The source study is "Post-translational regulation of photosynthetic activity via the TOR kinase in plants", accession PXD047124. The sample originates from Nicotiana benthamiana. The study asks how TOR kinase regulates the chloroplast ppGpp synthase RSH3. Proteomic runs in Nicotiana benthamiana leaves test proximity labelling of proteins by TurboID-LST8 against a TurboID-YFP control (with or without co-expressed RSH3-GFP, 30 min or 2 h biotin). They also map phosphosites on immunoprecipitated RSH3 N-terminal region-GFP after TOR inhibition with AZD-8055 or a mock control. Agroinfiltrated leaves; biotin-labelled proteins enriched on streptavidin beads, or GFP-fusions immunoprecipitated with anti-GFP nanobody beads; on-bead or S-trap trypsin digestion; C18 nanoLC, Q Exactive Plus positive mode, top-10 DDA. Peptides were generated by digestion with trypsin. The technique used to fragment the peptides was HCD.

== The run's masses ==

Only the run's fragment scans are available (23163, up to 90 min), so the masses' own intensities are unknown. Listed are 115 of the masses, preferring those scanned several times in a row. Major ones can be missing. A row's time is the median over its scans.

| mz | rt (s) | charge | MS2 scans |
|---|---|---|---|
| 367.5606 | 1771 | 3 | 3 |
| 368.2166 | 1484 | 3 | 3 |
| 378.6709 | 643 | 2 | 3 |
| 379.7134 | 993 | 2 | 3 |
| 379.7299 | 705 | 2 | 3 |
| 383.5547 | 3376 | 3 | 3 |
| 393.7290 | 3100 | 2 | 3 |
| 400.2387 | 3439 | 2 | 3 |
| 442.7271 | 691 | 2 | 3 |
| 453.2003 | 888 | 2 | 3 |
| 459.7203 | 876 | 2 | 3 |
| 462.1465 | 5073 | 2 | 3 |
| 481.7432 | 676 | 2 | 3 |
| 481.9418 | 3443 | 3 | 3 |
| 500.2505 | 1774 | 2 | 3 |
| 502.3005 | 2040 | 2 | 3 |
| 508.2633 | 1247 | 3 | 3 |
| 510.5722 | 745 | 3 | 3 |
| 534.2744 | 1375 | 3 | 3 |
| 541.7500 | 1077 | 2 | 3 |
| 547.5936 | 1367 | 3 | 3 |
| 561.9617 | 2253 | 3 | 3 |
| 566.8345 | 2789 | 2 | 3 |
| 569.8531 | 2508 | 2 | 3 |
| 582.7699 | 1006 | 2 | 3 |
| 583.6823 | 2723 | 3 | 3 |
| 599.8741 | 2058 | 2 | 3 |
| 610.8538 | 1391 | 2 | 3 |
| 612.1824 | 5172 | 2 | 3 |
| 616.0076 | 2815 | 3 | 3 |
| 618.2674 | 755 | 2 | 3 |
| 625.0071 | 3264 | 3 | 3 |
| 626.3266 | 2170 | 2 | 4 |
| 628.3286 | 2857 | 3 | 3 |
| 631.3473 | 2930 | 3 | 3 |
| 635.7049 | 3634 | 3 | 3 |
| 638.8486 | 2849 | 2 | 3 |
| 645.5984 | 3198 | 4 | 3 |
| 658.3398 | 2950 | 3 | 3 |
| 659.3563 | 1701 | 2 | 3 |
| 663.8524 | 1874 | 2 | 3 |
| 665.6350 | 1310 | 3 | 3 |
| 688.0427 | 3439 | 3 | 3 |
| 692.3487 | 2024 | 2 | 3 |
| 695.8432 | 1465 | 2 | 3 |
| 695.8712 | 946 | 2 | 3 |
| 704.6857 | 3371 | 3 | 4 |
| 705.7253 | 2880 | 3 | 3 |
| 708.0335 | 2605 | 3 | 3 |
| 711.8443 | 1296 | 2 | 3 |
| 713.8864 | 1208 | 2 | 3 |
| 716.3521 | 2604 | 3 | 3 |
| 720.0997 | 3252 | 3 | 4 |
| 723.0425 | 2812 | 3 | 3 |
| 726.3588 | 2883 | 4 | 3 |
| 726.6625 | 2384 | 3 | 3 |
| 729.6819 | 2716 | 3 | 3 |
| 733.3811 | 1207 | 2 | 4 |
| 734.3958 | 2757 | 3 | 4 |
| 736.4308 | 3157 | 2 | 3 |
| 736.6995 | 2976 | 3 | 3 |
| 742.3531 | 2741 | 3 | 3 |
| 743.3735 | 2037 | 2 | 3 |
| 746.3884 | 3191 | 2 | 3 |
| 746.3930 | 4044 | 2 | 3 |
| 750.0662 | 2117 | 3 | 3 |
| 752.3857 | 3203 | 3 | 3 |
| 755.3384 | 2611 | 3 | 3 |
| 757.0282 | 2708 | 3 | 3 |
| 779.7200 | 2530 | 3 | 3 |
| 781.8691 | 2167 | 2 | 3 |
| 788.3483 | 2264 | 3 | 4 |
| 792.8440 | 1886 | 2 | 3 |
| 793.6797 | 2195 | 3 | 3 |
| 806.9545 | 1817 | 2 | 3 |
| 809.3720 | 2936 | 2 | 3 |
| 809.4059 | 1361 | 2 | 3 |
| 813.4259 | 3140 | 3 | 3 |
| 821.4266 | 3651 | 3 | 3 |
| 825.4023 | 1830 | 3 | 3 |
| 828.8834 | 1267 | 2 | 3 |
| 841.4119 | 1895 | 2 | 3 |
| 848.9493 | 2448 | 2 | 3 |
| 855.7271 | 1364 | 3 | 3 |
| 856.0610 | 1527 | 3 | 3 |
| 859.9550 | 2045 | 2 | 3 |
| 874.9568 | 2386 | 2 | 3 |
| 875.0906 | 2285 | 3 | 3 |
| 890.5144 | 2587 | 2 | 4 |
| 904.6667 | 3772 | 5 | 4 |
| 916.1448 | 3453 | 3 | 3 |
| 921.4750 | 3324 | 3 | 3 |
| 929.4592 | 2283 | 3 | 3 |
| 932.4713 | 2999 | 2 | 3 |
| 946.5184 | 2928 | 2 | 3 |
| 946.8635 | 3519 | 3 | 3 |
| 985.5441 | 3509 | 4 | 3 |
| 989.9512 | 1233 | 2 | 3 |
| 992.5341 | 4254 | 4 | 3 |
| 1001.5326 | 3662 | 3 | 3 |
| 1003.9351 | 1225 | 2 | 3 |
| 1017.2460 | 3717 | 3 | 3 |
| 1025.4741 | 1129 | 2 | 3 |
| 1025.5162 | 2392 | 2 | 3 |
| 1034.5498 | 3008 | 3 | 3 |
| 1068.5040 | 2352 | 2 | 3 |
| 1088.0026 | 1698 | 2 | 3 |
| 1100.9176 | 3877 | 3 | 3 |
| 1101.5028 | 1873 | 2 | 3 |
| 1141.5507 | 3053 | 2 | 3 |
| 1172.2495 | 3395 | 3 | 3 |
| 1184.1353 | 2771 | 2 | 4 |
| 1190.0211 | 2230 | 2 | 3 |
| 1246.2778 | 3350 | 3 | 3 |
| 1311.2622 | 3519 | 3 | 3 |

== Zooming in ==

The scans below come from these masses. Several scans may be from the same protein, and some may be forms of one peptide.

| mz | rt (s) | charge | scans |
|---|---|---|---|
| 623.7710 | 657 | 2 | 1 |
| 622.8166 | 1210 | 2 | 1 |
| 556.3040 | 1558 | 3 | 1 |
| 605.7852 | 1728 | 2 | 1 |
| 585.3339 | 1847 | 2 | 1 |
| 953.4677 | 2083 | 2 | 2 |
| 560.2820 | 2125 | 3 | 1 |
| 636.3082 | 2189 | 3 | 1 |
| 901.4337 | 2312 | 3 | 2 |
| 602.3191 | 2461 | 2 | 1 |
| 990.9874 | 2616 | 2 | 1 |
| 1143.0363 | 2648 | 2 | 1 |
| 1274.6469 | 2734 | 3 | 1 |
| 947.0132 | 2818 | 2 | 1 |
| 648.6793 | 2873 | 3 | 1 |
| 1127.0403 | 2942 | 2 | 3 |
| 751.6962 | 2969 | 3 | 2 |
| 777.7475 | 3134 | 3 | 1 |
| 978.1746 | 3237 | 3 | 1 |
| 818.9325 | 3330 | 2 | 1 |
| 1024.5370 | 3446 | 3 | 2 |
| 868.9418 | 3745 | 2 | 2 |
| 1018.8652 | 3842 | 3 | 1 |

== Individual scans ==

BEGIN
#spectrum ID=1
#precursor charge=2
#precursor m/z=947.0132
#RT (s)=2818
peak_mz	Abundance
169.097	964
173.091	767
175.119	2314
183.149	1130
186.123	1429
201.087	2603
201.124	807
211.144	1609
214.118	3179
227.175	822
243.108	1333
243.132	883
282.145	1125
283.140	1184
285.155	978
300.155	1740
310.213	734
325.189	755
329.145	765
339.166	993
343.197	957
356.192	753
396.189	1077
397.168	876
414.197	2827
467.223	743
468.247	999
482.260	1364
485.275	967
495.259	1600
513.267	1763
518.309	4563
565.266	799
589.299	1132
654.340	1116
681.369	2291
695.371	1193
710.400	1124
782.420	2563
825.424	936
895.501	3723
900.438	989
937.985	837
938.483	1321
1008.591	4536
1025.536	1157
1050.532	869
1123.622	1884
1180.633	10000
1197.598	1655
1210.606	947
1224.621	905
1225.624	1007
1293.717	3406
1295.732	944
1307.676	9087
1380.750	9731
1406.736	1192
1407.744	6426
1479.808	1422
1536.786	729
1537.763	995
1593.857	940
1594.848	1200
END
Ions assigned: 175.12 = y1; 518.31 = y4; 681.37 = y5; 782.42 = y6; 895.50 = y7; 1008.59 = y8; 1123.62 = y9; 1180.63 = y10; 1293.72 = y11; 1380.75 = y12; 1479.81 = y13; 1593.86 = y14; 201.09 = b2; 300.16 = b3; 414.20 = b4; 513.27 = b5; 282.15 = b3-H2O; 396.19 = b4-H2O; 397.17 = b4-NH3; 495.26 = b5-H2O; 695.37 = b7-H2O; 173.09 = a2; 938.48 = prec-NH3(2+); 186.12 = internal VN-CO; 201.12 = internal SL; 214.12 = internal VN; 227.18 = internal LL; 285.16 = internal AVN; 1594.85 = y14 iso1
Leading candidate: EAVNVSLGN[+0.9840]LLTYPFVR
Confidence: very high, 99%
Close rivals: none close

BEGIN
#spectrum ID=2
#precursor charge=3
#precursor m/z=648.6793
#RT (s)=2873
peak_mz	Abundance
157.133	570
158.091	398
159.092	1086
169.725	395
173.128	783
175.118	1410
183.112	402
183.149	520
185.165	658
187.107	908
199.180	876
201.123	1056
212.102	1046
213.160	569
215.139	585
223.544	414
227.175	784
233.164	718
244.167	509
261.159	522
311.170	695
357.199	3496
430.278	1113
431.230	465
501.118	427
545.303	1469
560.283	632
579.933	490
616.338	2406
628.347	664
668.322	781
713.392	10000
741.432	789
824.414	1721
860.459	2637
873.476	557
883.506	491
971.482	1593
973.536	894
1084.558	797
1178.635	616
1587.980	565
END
Ions assigned: 175.12 = y1; 430.28 = y4; 545.30 = y5; 616.34 = y6; 713.39 = y7; 357.20 = y7(2+); 860.46 = y8; 973.54 = y9; 227.18 = b2; 668.32 = b6; 824.41 = b8; 971.48 = b9; 1084.56 = b10; 158.09 = y1-NH3; 199.18 = a2; 212.10 = internal PN; 233.16 = internal FL-CO; 261.16 = internal FL; 311.17 = internal PNV; 628.35 = internal PNVGFL
Leading candidate: LLDDPNVGFLFPADAIAR
Confidence: very high, 99%
Close rivals: none close

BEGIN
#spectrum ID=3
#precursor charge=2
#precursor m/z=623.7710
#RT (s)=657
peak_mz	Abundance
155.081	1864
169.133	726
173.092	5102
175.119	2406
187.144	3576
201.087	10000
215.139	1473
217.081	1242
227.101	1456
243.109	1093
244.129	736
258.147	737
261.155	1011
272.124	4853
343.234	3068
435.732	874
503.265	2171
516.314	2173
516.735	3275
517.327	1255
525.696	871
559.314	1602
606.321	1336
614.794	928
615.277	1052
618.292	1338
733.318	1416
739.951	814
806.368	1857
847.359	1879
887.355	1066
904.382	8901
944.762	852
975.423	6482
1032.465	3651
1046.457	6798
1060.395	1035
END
Ions assigned: 343.23 = y3; 503.27 = y4; 618.29 = y5; 733.32 = y6; 847.36 = y7; 904.38 = y8; 975.42 = y9; 1046.46 = y10; 201.09 = b2; 272.12 = b3; 887.36 = y8-NH3; 173.09 = a2; 244.13 = a3; 243.11 = internal AGN
Leading candidate: AEAAGNDDC[+57.0215]PVK
Confidence: very high, 99%
Close rivals: none close

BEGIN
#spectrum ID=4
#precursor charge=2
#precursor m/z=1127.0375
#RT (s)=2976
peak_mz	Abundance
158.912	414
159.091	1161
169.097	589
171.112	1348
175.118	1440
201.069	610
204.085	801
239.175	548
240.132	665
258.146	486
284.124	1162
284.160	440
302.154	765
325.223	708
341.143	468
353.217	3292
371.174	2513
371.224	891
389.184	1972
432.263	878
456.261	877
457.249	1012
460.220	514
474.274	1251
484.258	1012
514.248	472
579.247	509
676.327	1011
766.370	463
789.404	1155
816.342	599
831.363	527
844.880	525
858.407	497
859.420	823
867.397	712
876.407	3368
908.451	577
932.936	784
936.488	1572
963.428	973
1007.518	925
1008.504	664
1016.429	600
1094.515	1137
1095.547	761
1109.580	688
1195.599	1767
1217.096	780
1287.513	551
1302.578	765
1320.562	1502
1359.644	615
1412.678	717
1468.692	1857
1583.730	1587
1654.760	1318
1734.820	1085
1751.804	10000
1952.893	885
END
Ions assigned: 432.26 = y3; 676.33 = y5; 789.40 = y6; 936.49 = y7; 1007.52 = y8; 1195.60 = y10; 1468.69 = y13; 1583.73 = y14; 1654.76 = y15; 1751.80 = y16; 876.41 = y16(2+); 932.94 = y17(2+); 171.11 = b2; 302.15 = b3; 389.18 = b4; 867.40 = y16-H2O(2+); 371.17 = b4-H2O; 484.26 = b5-H2O; 169.10 = internal PA; 284.12 = internal PAD; 341.14 = internal PADG; 159.09 = Imm-W
Leading candidate: GLMSLPADGSESTAFIEDWVK
Confidence: very high, 99%
Close rivals: none close

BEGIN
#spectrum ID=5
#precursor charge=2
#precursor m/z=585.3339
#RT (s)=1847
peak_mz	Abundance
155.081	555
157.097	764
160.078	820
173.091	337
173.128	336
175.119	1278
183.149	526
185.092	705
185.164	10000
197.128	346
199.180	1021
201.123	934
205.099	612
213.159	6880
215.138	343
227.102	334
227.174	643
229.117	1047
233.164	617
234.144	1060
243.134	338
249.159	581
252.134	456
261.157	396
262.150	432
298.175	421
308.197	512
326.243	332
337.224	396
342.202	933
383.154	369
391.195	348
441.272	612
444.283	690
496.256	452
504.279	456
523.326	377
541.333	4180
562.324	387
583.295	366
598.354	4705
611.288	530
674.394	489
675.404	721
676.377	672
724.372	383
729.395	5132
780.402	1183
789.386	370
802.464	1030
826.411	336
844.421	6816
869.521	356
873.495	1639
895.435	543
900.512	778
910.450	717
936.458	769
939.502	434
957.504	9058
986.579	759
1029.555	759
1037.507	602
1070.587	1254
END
Ions assigned: 234.14 = y2; 444.28 = y4; 541.33 = y5; 598.35 = y6; 729.40 = y7; 844.42 = y8; 957.50 = y9; 1070.59 = y10; 213.16 = b2; 326.24 = b3; 441.27 = b4; 523.33 = y5-H2O; 826.41 = y8-H2O; 939.50 = y9-H2O; 185.16 = a2; 155.08 = internal GP; 173.13 = internal IS-CO; 199.18 = internal LL-CO; 201.12 = internal IS; 227.17 = internal LL; 229.12 = internal LD; 252.13 = internal GPP; 298.18 = internal PIS; 308.20 = internal PPI; 342.20 = internal LLD
Leading candidate: VLLDMGPPISK
Confidence: very high, 99%
Close rivals: none close

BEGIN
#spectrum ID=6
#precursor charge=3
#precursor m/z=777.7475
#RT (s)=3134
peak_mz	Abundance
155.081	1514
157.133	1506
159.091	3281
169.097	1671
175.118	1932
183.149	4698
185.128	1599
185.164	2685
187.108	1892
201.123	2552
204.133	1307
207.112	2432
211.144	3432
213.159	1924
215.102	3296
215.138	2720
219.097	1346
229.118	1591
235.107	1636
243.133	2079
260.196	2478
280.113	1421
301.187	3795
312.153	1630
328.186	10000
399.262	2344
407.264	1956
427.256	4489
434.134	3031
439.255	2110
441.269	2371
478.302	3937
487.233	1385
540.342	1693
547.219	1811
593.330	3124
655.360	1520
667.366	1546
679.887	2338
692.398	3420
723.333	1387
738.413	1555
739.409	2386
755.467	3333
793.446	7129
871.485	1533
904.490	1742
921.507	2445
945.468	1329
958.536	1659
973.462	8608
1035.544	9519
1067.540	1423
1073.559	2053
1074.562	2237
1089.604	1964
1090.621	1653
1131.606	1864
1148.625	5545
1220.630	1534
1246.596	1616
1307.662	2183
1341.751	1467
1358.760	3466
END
Ions assigned: 260.20 = y2; 407.26 = y3; 204.13 = y3(2+); 478.30 = y4; 593.33 = y5; 692.40 = y6; 793.45 = y7; 921.51 = y8; 1035.54 = y9; 1148.63 = y10; 1358.76 = y12; 679.89 = y12(2+); 215.10 = b2; 328.19 = b3; 427.26 = b4; 540.34 = b5; 655.36 = b6; 973.46 = b9; 904.49 = y8-NH3; 1131.61 = y10-NH3; 1341.75 = y12-NH3; 187.11 = a2; 399.26 = a4; 945.47 = a9; 183.15 = internal PL-CO; 185.16 = internal LV-CO; 201.12 = internal TV; 211.14 = internal PL; 213.16 = internal LV; 229.12 = internal DL; 434.13 = internal DM[+15.9949]GN; 441.27 = internal DLVI
Leading candidate: VDLVIDM[+15.9949]GNPLLNQTVDAFLK
Confidence: very high, 99%
Close rivals: none close

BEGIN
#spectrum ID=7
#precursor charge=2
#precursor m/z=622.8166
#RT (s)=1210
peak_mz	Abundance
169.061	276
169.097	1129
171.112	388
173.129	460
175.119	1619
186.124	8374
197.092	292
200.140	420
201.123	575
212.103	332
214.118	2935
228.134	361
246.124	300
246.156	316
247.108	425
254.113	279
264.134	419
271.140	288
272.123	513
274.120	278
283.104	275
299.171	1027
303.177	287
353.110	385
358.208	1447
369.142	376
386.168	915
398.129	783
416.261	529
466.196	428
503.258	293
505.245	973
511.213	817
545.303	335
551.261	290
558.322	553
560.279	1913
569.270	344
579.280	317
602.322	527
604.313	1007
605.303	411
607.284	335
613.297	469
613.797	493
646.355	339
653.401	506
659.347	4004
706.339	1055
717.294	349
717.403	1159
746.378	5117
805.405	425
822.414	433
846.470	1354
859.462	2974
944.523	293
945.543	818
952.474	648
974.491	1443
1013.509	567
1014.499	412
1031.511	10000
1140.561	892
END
Ions assigned: 175.12 = y1; 303.18 = y2; 416.26 = y3; 545.30 = y4; 602.32 = y5; 659.35 = y6; 746.38 = y7; 859.46 = y8; 974.49 = y9; 1031.51 = y10; 214.12 = b2; 271.14 = b3; 386.17 = b4; 1013.51 = y10-H2O; 197.09 = b2-NH3; 254.11 = b3-NH3; 369.14 = b4-NH3; 186.12 = a2; 173.13 = internal LS-CO; 201.12 = internal LS; 272.12 = internal VGD
Leading candidate: NVGDLSGGELQR
Confidence: very high, 99%
Close rivals: none close

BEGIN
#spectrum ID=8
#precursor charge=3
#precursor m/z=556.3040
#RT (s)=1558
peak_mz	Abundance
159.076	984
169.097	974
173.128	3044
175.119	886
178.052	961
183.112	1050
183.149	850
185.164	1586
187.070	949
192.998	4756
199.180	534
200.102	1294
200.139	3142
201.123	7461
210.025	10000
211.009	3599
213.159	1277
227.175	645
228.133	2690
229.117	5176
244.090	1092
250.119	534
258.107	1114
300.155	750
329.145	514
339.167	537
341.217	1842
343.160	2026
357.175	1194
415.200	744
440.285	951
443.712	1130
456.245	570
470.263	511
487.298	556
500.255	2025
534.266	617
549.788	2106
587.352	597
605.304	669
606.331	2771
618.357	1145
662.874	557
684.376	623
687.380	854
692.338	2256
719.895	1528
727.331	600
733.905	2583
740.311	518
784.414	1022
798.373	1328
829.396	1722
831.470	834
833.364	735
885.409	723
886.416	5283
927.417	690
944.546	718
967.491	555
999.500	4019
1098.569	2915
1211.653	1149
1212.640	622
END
Ions assigned: 534.27 = y5; 605.30 = y6; 692.34 = y7; 829.40 = y8; 415.20 = y8(2+); 886.42 = y9; 443.71 = y9(2+); 999.50 = y10; 500.26 = y10(2+); 1098.57 = y11; 549.79 = y11(2+); 1211.65 = y12; 606.33 = y12(2+); 662.87 = y13(2+); 719.90 = y14(2+); 784.41 = y15(2+); 229.12 = b2; 343.16 = b3; 456.25 = b4; 201.12 = a2; 159.08 = internal SA; 185.16 = internal IV-CO; 199.18 = internal II-CO; 200.14 = internal NI-CO; 213.16 = internal IV; 227.18 = internal II; 228.13 = internal NI; 244.09 = internal EN; 339.17 = internal ENI-H2O; 341.22 = internal NII; 357.18 = internal ENI; 440.29 = internal NIIV
Leading candidate: VENIIVIGHSAC[+57.0215]GGIK
Confidence: high, 85%
Close rivals: VENILVIGHSAC[+57.0215]GGIK, very low, 15%
These differ only by I and L, which have the same mass.

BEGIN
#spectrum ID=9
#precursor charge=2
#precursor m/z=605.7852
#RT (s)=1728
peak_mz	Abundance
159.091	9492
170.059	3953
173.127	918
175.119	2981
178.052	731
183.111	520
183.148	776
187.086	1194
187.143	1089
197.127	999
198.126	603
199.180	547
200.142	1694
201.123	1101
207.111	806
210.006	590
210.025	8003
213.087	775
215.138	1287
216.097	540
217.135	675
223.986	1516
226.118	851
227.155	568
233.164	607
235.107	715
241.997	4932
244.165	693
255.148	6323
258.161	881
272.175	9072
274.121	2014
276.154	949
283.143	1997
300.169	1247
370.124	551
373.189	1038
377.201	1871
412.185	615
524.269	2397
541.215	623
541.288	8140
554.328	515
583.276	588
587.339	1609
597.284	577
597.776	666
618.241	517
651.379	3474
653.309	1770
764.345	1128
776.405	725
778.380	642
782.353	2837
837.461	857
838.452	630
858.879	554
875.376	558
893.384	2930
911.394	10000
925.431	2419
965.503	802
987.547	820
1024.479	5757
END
Ions assigned: 276.15 = y2; 377.20 = y3; 524.27 = y4; 653.31 = y5; 782.35 = y6; 911.39 = y7; 1024.48 = y8; 300.17 = b2; 764.35 = y6-H2O; 893.38 = y7-H2O; 272.18 = a2; 159.09 = Imm-W
Leading candidate: WLEEEFTEK
Confidence: very high, 99%
Close rivals: none close

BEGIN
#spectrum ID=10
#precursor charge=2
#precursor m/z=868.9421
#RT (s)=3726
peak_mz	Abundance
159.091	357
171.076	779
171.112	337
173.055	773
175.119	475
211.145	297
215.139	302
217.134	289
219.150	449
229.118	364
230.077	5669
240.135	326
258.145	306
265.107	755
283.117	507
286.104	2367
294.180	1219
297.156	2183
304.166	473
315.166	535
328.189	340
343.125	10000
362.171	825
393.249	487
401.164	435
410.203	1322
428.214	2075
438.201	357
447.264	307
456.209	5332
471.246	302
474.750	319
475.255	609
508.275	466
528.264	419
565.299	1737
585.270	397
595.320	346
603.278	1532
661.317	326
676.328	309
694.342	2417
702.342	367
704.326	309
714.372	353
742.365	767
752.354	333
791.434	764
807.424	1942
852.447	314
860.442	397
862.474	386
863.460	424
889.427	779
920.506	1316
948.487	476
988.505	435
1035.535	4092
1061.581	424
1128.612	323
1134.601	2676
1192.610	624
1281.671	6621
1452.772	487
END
Ions assigned: none
Leading candidate: not identified
A peptide near this m/z would explain some peaks: IGHLGNLNELQLLGC[+57.0215]LAGVEM[+15.9949]VLK (3+, m/z 869.80): 171.11 = b2; 791.43 = y7; 862.47 = y8; 948.49 = b9; 1061.58 = b10; 1192.61 = y11

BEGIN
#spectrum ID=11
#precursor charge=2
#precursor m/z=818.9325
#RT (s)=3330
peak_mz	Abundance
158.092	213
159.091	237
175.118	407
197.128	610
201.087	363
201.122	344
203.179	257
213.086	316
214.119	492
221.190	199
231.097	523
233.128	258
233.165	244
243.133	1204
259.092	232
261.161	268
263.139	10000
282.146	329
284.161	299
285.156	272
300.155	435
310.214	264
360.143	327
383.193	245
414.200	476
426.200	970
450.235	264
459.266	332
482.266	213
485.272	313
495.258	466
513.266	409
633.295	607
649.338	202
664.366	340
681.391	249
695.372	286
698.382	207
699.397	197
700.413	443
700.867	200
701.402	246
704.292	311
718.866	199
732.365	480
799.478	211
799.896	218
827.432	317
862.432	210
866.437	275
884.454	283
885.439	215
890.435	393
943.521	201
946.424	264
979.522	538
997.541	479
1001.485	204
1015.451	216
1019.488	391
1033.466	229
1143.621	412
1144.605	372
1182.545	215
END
Relative to scan 1, the neutral mass is about 256.16 Da lighter. Shared peaks include scan 1's b2, b3, b4 and b5.
Ions assigned: 263.14 = y2; 426.20 = y3; 201.09 = b2; 300.16 = b3; 414.20 = b4; 513.27 = b5; 884.45 = b9; 997.54 = b10; 282.15 = b3-H2O; 495.26 = b5-H2O; 695.37 = b7-H2O; 866.44 = b9-H2O; 979.52 = b10-H2O; 485.27 = a5; 201.12 = internal SL; 214.12 = internal VN; 285.16 = internal AVN
Leading candidate: EAVNVSLGNLLTYPF
Confidence: very high, 99%
Close rivals: none close

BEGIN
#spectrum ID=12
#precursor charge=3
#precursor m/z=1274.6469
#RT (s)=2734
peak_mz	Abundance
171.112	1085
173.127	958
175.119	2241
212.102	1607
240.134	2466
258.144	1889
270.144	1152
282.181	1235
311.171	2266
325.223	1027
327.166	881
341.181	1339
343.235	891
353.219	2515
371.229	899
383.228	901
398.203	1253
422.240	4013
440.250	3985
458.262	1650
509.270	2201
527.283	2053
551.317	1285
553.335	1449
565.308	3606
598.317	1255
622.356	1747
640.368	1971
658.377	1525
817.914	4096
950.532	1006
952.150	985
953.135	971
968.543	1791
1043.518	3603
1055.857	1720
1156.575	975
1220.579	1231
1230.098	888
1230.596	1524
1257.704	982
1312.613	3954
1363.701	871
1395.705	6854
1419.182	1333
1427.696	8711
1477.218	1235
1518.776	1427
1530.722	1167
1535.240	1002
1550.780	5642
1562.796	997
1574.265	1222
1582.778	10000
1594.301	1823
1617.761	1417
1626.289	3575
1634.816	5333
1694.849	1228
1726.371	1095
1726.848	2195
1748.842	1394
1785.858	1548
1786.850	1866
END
Ions assigned: 175.12 = y1; 565.31 = y4; 1043.52 = y8; 1312.61 = y11; 1634.82 = y14; 817.91 = y14(2+); 1748.84 = y15; 1156.58 = y20(2+); 1230.10 = y21(2+); 1427.70 = y25(2+); 1477.22 = y26(2+); 1582.78 = y28(2+); 1626.29 = y29(2+); 1726.37 = y31(2+); 171.11 = b2; 258.14 = b3; 371.23 = b4; 458.26 = b5; 658.38 = b7; 968.54 = b10; 1395.71 = y25-CH4SO(2+); 1419.18 = y25-NH3(2+); 1550.78 = y28-CH4SO(2+); 1574.27 = y28-NH3(2+); 1594.30 = y29-CH4SO(2+); 240.13 = b3-H2O; 353.22 = b4-H2O; 440.25 = b5-H2O; 553.34 = b6-H2O; 640.37 = b7-H2O; 950.53 = b10-H2O; 1562.80 = b30-H2O(2+); 343.24 = a4; 212.10 = internal PN; 311.17 = internal PNV; 398.20 = internal SPNV; 1230.60 = y21(2+) iso1
Leading candidate: VASISLSPNVPGQIFM[+15.9949]GLM[+15.9949]VNPPKPGDISYDQYVR
Confidence: high, 90%
Close rivals: none close

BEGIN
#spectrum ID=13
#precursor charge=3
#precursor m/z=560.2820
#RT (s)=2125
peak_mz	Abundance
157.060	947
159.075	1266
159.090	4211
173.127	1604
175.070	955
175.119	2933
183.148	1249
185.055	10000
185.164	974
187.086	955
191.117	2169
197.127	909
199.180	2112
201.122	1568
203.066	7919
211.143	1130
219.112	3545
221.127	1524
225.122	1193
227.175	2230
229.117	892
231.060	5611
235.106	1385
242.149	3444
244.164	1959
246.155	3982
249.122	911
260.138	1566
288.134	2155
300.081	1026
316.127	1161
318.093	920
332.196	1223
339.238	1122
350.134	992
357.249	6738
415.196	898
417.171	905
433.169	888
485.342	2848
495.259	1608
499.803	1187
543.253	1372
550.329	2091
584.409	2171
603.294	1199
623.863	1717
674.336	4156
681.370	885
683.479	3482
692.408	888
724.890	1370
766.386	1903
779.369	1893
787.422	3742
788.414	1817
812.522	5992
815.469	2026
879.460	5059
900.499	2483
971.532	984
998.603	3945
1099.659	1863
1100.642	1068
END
Ions assigned: 357.25 = y3; 485.34 = y4; 584.41 = y5; 683.48 = y6; 812.52 = y7; 998.60 = y8; 499.80 = y8(2+); 1099.66 = y9; 550.33 = y9(2+); 623.86 = y10(2+); 681.37 = y11(2+); 724.89 = y12(2+); 231.06 = b2; 318.09 = b3; 339.24 = y3-H2O; 300.08 = b3-H2O; 203.07 = a2; 350.13 = internal SDF; 415.20 = internal WEV; 159.09 = Imm-W
Leading candidate: DDSDFTWEVVKPLK
Confidence: very high, 99%
Close rivals: none close

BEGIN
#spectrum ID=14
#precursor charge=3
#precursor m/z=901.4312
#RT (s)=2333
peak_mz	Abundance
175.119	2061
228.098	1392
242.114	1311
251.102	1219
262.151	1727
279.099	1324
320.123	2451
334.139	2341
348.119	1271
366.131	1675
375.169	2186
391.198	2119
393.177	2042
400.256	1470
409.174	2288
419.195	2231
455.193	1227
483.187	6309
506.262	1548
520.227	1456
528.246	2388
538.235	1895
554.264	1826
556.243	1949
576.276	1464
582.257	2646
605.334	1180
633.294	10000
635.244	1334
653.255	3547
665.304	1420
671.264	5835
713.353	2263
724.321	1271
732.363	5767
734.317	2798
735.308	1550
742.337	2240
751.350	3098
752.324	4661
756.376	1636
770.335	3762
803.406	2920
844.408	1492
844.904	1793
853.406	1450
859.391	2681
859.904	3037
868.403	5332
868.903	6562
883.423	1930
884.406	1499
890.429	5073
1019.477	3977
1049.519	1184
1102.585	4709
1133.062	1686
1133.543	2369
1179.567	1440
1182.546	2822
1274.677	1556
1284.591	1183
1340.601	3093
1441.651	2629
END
Ions assigned: none
Leading candidate: none found

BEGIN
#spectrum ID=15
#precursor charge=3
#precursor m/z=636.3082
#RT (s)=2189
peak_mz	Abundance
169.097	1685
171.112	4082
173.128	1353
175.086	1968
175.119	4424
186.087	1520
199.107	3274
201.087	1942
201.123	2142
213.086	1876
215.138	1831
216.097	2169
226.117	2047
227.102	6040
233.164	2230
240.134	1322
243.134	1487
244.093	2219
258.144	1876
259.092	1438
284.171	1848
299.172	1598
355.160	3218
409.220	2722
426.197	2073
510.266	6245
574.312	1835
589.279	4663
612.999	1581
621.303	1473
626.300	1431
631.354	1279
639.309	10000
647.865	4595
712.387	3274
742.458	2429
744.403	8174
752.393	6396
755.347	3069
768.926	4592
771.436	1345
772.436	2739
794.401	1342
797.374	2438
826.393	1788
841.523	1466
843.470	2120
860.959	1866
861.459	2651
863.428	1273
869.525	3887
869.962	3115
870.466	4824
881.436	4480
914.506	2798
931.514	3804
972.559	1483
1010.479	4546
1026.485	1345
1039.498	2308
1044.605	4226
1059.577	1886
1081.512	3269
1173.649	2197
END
Ions assigned: 175.12 = y1; 409.22 = y3; 510.27 = y4; 639.31 = y5; 752.39 = y6; 881.44 = y7; 1010.48 = y8; 1081.51 = y9; 171.11 = b2; 826.39 = b8; 621.30 = y5-H2O; 863.43 = y7-H2O; 355.16 = internal PQE; 426.20 = internal PQEA
Leading candidate: VAETPQEAAEEIETYAR
Confidence: very high, 99%
Close rivals: none close

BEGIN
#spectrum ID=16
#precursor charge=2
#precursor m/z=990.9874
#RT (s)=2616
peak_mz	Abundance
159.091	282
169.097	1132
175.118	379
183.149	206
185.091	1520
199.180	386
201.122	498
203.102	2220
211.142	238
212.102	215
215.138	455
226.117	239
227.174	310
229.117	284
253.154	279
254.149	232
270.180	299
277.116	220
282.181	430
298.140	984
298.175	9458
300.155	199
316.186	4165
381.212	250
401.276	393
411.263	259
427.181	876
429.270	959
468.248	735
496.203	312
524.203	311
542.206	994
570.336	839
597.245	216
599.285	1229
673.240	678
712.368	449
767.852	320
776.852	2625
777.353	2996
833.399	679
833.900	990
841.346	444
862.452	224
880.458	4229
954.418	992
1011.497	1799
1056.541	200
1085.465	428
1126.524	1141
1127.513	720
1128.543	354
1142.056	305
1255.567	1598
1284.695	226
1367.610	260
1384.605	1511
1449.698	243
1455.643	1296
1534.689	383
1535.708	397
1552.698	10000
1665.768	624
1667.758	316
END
Ions assigned: 381.21 = y3; 468.25 = y4; 599.29 = y5; 712.37 = y6; 880.46 = y8; 1011.50 = y9; 1126.52 = y10; 1255.57 = y11; 1384.61 = y12; 1455.64 = y13; 1552.70 = y14; 776.85 = y14(2+); 1665.77 = y15; 833.40 = y15(2+); 203.10 = b2; 316.19 = b3; 429.27 = b4; 862.45 = y8-H2O; 1534.69 = y14-H2O; 767.85 = y14-H2O(2+); 185.09 = b2-H2O; 298.18 = b3-H2O; 411.26 = b4-H2O; 401.28 = a4; 169.10 = internal PA; 183.15 = internal LP-CO; 199.18 = internal IL-CO; 211.14 = internal LP; 215.14 = internal TI; 227.17 = internal IL; 282.18 = internal LPA; 298.14 = internal PAE; 427.18 = internal PAEE; 542.21 = internal PAEED; 777.35 = y14(2+) iso1; 833.90 = y15(2+) iso1
Leading candidate: TTILPAEEDMPAIMSSFK
Confidence: very high, 99%
Close rivals: none close

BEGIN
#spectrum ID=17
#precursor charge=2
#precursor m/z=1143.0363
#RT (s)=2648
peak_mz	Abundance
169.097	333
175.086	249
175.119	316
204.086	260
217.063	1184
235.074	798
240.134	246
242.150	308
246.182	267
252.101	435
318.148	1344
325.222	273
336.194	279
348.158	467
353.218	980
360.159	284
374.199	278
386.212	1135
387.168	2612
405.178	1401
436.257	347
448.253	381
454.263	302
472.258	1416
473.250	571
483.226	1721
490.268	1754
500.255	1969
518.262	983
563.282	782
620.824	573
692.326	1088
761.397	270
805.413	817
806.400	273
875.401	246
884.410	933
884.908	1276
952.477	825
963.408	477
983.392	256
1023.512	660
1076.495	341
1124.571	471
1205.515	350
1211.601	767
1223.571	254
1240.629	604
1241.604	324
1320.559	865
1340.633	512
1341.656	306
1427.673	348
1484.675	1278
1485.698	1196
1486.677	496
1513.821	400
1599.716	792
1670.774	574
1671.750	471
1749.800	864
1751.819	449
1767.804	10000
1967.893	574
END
Ions assigned: 246.18 = y2; 448.25 = y3; 563.28 = y4; 692.33 = y5; 805.41 = y6; 952.48 = y7; 1023.51 = y8; 1124.57 = y9; 1211.60 = y10; 1340.63 = y11; 1427.67 = y12; 1484.68 = y13; 1599.72 = y14; 1670.77 = y15; 1767.80 = y16; 884.41 = y16(2+); 1967.89 = y18; 318.15 = b3; 405.18 = b4; 518.26 = b5; 1749.80 = y16-H2O; 875.40 = y16-H2O(2+); 387.17 = b4-H2O; 454.26 = b5-CH4SO; 500.26 = b5-H2O; 490.27 = a5; 169.10 = internal PA; 217.06 = internal M[+15.9949]S-H2O; 235.07 = internal M[+15.9949]S; 348.16 = internal LM[+15.9949]S; 884.91 = y16(2+) iso1
Leading candidate: GLM[+15.9949]SLPADGSESTAFIEDW[+15.9949]VK
Confidence: high, 90%
Close rivals: none close

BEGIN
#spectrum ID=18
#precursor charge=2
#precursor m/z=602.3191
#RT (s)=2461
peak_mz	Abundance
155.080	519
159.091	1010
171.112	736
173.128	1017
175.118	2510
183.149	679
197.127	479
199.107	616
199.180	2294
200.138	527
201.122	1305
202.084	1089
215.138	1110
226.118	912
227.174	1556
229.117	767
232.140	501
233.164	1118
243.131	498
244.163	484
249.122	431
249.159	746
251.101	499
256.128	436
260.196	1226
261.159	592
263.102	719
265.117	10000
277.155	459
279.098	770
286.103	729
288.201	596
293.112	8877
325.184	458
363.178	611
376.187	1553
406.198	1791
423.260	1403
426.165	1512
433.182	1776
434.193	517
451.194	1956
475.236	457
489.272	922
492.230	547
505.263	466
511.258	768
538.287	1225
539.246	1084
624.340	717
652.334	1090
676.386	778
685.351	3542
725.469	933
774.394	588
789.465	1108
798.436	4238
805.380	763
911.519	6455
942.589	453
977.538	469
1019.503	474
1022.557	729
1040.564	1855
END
Ions assigned: 260.20 = y2; 423.26 = y3; 538.29 = y4; 685.35 = y5; 798.44 = y6; 911.52 = y7; 1040.56 = y8; 293.11 = b2; 406.20 = b3; 1022.56 = y8-H2O; 265.12 = a2; 199.18 = internal LL-CO; 215.14 = internal EL-CO; 227.17 = internal LL; 233.16 = internal LF-CO; 243.13 = internal EL; 249.16 = internal YI-CO; 251.10 = internal DY-CO; 261.16 = internal LF; 263.10 = internal FD; 277.16 = internal YI; 279.10 = internal DY; 376.19 = internal LFD; 426.17 = internal FDY; 489.27 = internal LLFD; 539.25 = internal LFDY
Leading candidate: YELLFDYIK
Confidence: very high, 99%
Close rivals: none close

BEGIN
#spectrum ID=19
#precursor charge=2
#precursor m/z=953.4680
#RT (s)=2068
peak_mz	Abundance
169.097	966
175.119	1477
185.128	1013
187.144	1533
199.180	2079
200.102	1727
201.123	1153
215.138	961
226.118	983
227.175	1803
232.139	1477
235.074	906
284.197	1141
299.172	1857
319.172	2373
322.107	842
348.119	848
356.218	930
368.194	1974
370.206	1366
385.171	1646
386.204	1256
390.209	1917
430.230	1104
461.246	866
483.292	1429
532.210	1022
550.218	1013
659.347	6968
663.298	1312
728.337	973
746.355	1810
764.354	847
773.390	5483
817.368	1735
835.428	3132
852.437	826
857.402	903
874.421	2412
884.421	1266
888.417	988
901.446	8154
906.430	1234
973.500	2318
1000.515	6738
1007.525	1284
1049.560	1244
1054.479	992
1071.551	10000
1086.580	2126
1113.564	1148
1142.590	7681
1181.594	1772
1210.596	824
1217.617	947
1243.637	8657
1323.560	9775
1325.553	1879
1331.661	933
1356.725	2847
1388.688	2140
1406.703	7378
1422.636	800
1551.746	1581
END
Ions assigned: 175.12 = y1; 1323.56 = y12; 1422.64 = y13; 200.10 = b2; 299.17 = b3; 370.21 = b4; 483.29 = b5
Leading candidate: AQVALVPGDAFGDDTC[+57.0215]IR selected as M+1
Confidence: moderate, 75%
Close rivals: none close

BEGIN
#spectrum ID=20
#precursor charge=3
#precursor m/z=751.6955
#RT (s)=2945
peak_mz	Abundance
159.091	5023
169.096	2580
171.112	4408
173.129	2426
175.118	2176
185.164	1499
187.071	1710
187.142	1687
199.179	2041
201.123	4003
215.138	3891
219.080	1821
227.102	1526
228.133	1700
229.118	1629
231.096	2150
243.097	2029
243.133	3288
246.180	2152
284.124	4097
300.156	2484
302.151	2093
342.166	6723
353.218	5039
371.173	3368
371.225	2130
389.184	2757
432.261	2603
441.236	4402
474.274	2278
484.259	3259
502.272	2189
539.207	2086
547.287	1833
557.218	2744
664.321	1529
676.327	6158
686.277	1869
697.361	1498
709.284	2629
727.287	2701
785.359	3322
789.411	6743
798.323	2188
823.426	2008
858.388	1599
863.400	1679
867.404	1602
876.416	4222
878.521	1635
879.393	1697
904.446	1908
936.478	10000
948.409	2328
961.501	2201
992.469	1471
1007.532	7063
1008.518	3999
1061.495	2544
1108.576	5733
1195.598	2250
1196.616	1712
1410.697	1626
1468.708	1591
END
Same neutral mass as scan 4, at another charge. The peaks in common include that scan's y3, y5, y6, y7, y8, y10, y13 and y16(2+).
Ions assigned: 246.18 = y2; 432.26 = y3; 547.29 = y4; 676.33 = y5; 789.41 = y6; 936.48 = y7; 1007.53 = y8; 1108.58 = y9; 1195.60 = y10; 1468.71 = y13; 876.42 = y16(2+); 171.11 = b2; 302.15 = b3; 389.18 = b4; 502.27 = b5; 867.40 = y16-H2O(2+); 371.17 = b4-H2O; 484.26 = b5-H2O; 474.27 = a5; 169.10 = internal PA; 173.13 = internal SL-CO; 187.07 = internal AD; 201.12 = internal SL; 215.14 = internal IE-CO; 219.08 = internal MS; 243.13 = internal IE; 284.12 = internal PAD; 557.22 = internal PADGSE; 159.09 = Imm-W
Leading candidate: GLMSLPADGSESTAFIEDWVK
Confidence: very high, 99%
Close rivals: none close

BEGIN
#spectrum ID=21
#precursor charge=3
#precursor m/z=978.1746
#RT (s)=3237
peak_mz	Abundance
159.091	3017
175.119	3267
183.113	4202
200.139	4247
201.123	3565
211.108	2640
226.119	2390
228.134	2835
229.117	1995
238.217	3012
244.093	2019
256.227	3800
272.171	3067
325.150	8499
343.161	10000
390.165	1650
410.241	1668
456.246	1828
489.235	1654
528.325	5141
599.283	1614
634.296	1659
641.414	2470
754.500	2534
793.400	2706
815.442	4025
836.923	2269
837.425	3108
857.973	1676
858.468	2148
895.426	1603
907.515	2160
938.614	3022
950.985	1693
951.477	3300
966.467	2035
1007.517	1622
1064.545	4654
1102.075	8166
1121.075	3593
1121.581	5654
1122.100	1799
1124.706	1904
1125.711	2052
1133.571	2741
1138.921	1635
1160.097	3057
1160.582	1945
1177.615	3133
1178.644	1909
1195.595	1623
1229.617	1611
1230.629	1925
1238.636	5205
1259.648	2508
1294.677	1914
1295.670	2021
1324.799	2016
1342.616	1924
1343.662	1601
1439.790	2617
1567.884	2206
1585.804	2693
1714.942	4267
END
Ions assigned: 175.12 = y1; 272.17 = y2; 528.33 = y5; 641.41 = y6; 754.50 = y7; 938.61 = y9; 1124.71 = y10; 1324.80 = y12; 1439.79 = y13; 1567.88 = y14; 1714.94 = y15; 857.97 = y15(2+); 907.52 = y16(2+); 1102.08 = y19(2+); 1238.64 = y22(2+); 229.12 = b2; 343.16 = b3; 456.25 = b4; 1229.62 = y22-H2O(2+); 1343.66 = y24-NH3(2+); 211.11 = b2-H2O; 325.15 = b3-H2O; 201.12 = a2; 200.14 = internal AK; 228.13 = internal NI; 244.09 = internal QD; 390.17 = internal PYE; 489.24 = internal PYEV; 159.09 = Imm-W; 858.47 = y15(2+) iso1; 1125.71 = y10 iso1
Leading candidate: EVNIGTDPYEVFQDAEWALLIGAKPR selected as M+1
Confidence: very high, 99%
Close rivals: none close

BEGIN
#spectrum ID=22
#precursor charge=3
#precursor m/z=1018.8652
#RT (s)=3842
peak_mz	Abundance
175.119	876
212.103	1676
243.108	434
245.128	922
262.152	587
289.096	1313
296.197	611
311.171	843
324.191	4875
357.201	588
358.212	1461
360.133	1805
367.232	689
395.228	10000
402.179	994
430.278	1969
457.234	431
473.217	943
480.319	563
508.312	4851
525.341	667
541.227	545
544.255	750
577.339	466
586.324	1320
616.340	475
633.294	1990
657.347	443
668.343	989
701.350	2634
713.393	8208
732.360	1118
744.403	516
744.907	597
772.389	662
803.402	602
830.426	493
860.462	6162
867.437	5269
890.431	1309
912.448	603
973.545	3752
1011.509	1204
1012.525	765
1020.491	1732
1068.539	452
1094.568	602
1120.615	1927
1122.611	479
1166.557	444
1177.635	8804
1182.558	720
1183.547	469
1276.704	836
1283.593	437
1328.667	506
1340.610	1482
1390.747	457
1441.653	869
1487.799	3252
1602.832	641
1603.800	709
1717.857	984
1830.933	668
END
Against scan 2, this peptide measures about 1110.56 Da heavier. Recurring here: scan 2's y1, y4, y6, y7, y7(2+), y8 and y9.
Ions assigned: 175.12 = y1; 430.28 = y4; 616.34 = y6; 713.39 = y7; 357.20 = y7(2+); 860.46 = y8; 973.55 = y9; 1120.62 = y10; 1177.64 = y11; 1276.70 = y12; 1390.75 = y13; 1487.80 = y14; 744.40 = y14(2+); 1602.83 = y15; 1717.86 = y16; 1830.93 = y17; 1094.57 = y20(2+); 324.19 = b3; 395.23 = b4; 508.31 = b5; 668.34 = b6; 867.44 = b8; 296.20 = a3; 367.23 = a4; 480.32 = a5; 212.10 = internal PN; 245.13 = internal PF; 289.10 = internal C[+57.0215]Q; 311.17 = internal PNV; 358.21 = internal PFL; 360.13 = internal C[+57.0215]QA; 402.18 = internal LC[+57.0215]Q; 473.22 = internal ALC[+57.0215]Q; 586.32 = internal PFLLD; 701.35 = internal PFLLDD; 744.91 = y14(2+) iso1
Leading candidate: [-17.0265]-QVIALC[+57.0215]QAPFLLDDPNVGFLFPADAIAR
Confidence: very high, 99%
Close rivals: none close

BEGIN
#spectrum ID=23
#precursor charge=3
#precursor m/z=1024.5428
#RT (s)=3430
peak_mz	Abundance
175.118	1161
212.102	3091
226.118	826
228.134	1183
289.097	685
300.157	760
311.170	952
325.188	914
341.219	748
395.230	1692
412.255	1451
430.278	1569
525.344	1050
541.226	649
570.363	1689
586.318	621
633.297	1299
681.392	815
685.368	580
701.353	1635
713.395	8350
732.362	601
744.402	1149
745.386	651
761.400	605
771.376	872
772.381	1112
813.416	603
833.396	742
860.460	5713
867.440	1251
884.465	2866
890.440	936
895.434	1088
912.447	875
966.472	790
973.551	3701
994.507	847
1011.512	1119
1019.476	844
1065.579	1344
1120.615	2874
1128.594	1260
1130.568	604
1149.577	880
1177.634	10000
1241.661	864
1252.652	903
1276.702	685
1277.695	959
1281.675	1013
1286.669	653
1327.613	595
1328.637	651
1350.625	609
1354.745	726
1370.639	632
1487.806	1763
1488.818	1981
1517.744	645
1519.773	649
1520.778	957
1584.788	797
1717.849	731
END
Against scan 22, the neutral mass is about 17.03 Da heavier. The peaks in common include that scan's y8, y9, y10, y11, y12, y14, y14(2+) and y16. Shifted by that mass: that scan's b3 to 341.22, b4 to 412.26, b5 to 525.34, b6 to 685.37, b8 to 884.47.
Ions assigned: 175.12 = y1; 430.28 = y4; 713.40 = y7; 860.46 = y8; 973.55 = y9; 1120.62 = y10; 1177.63 = y11; 1276.70 = y12; 1487.81 = y14; 744.40 = y14(2+); 1717.85 = y16; 228.13 = b2; 341.22 = b3; 412.26 = b4; 525.34 = b5; 685.37 = b6; 813.42 = b7; 884.47 = b8; 1128.59 = b10; 1241.66 = b11; 1354.75 = b12; 1584.79 = b14; 300.16 = y6-NH3(2+); 395.23 = b4-NH3; 867.44 = b8-NH3; 212.10 = internal PN; 289.10 = internal C[+57.0215]Q; 311.17 = internal PNV; 586.32 = internal PFLLD; 701.35 = internal PFLLDD; 1277.70 = y12 iso1; 1488.82 = y14 iso1
Leading candidate: QVIALC[+57.0215]QAPFLLDDPNVGFLFPADAIAR
Confidence: very high, 99%
Close rivals: none close

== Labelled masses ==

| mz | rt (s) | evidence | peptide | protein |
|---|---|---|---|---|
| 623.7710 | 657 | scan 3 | AEAAGNDDC[+57.0215]PVK | Eukaryotic translation initiation factor 2 subunit alpha-like (A0A1U7VFH0) |
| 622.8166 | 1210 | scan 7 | NVGDLSGGELQR | ABC transporter E family member 2 (A0A1U7VX02) |
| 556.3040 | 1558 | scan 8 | VENIIVIGHSAC[+57.0215]GGIK | a variant or close relative of Carbonic anhydrase, chloroplastic (P27141) |
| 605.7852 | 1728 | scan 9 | WLEEEFTEK | Malate dehydrogenase [NADP], chloroplastic (A0A1U7WCP6) |
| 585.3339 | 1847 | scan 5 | VLLDMGPPISK | Glutamate--glyoxylate aminotransferase 2 (A0A1U7VJI5) |
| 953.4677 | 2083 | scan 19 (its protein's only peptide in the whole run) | AQVALVPGDAFGDDTC[+57.0215]IR selected as M+1 (uncertain) | Bifunctional aspartate aminotransferase and glutamate/aspartate-prephenate aminotransferase (A0A1U7WPG8), if the peptide is right (rests on one peptide) |
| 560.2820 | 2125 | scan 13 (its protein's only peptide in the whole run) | DDSDFTWEVVKPLK | S-adenosylmethionine synthase (A0A1U7VGZ4) (rests on one peptide) |
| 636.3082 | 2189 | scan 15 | VAETPQEAAEEIETYAR | ABC transporter E family member 2 (A0A1U7VX02) |
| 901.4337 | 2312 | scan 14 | unassigned | - |
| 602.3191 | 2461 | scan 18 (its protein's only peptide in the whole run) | YELLFDYIK | Folylpolyglutamate synthase (A0A1S3Z5Y5) (rests on one peptide) |
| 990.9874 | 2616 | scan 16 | TTILPAEEDMPAIMSSFK | Glutamate--glyoxylate aminotransferase 2 (A0A1U7VJI5) |
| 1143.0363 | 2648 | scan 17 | GLM[+15.9949]SLPADGSESTAFIEDW[+15.9949]VK | Carbonic anhydrase, chloroplastic (P27141) |
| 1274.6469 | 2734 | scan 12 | VASISLSPNVPGQIFM[+15.9949]GLM[+15.9949]VNPPKPGDISYDQYVR | Glutamate--glyoxylate aminotransferase 2 (A0A1U7VJI5) |
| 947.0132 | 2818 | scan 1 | EAVNVSLGN[+0.9840]LLTYPFVR | Carbonic anhydrase, chloroplastic (P27141) |
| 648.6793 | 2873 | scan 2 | LLDDPNVGFLFPADAIAR | Glutamate--glyoxylate aminotransferase 2 (A0A1U7VJI5) |
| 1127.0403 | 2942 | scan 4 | GLMSLPADGSESTAFIEDWVK | Carbonic anhydrase, chloroplastic (P27141) |
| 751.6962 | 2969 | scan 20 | GLMSLPADGSESTAFIEDWVK | Carbonic anhydrase, chloroplastic (P27141) |
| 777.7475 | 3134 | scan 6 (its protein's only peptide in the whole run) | VDLVIDM[+15.9949]GNPLLNQTVDAFLK | Outer envelope pore protein 16, chloroplastic isoform X1 (A0A1S4DQ11) (rests on one peptide) |
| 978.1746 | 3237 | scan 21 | EVNIGTDPYEVFQDAEWALLIGAKPR selected as M+1 | Malate dehydrogenase [NADP], chloroplastic (A0A1U7WCP6) |
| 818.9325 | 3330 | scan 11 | EAVNVSLGNLLTYPF | Carbonic anhydrase, chloroplastic (P27141) |
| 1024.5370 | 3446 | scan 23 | QVIALC[+57.0215]QAPFLLDDPNVGFLFPADAIAR | Glutamate--glyoxylate aminotransferase 2 (A0A1U7VJI5) |
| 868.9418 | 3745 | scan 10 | unassigned | - |
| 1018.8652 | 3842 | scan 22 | [-17.0265]-QVIALC[+57.0215]QAPFLLDDPNVGFLFPADAIAR | Glutamate--glyoxylate aminotransferase 2 (A0A1U7VJI5) |

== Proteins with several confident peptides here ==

- Scans 1, 4, 8, 11, 17 and 20: 4 peptides of Carbonic anhydrase, chloroplastic (P27141, Nicotiana tabacum) or of its close relatives.
- Scans 2, 5, 12, 16, 22 and 23: 5 peptides of Glutamate--glyoxylate aminotransferase 2 (LOC104216677, A0A1U7VJI5, Nicotiana sylvestris). These scans cover residues 61-88, 269-279, 320-354 and 445-462 of its 481 residues.
- Scans 7 and 15: 2 peptides of ABC transporter E family member 2 (LOC104221556, A0A1U7VX02, Nicotiana sylvestris). These scans cover residues 214-225 and 334-350 of its 606 residues.
- Scans 9 and 21: 2 peptides of Malate dehydrogenase [NADP], chloroplastic (LOC104222455, A0A1U7WCP6, Nicotiana sylvestris). These scans cover residues 160-185 and 307-315 of its 440 residues.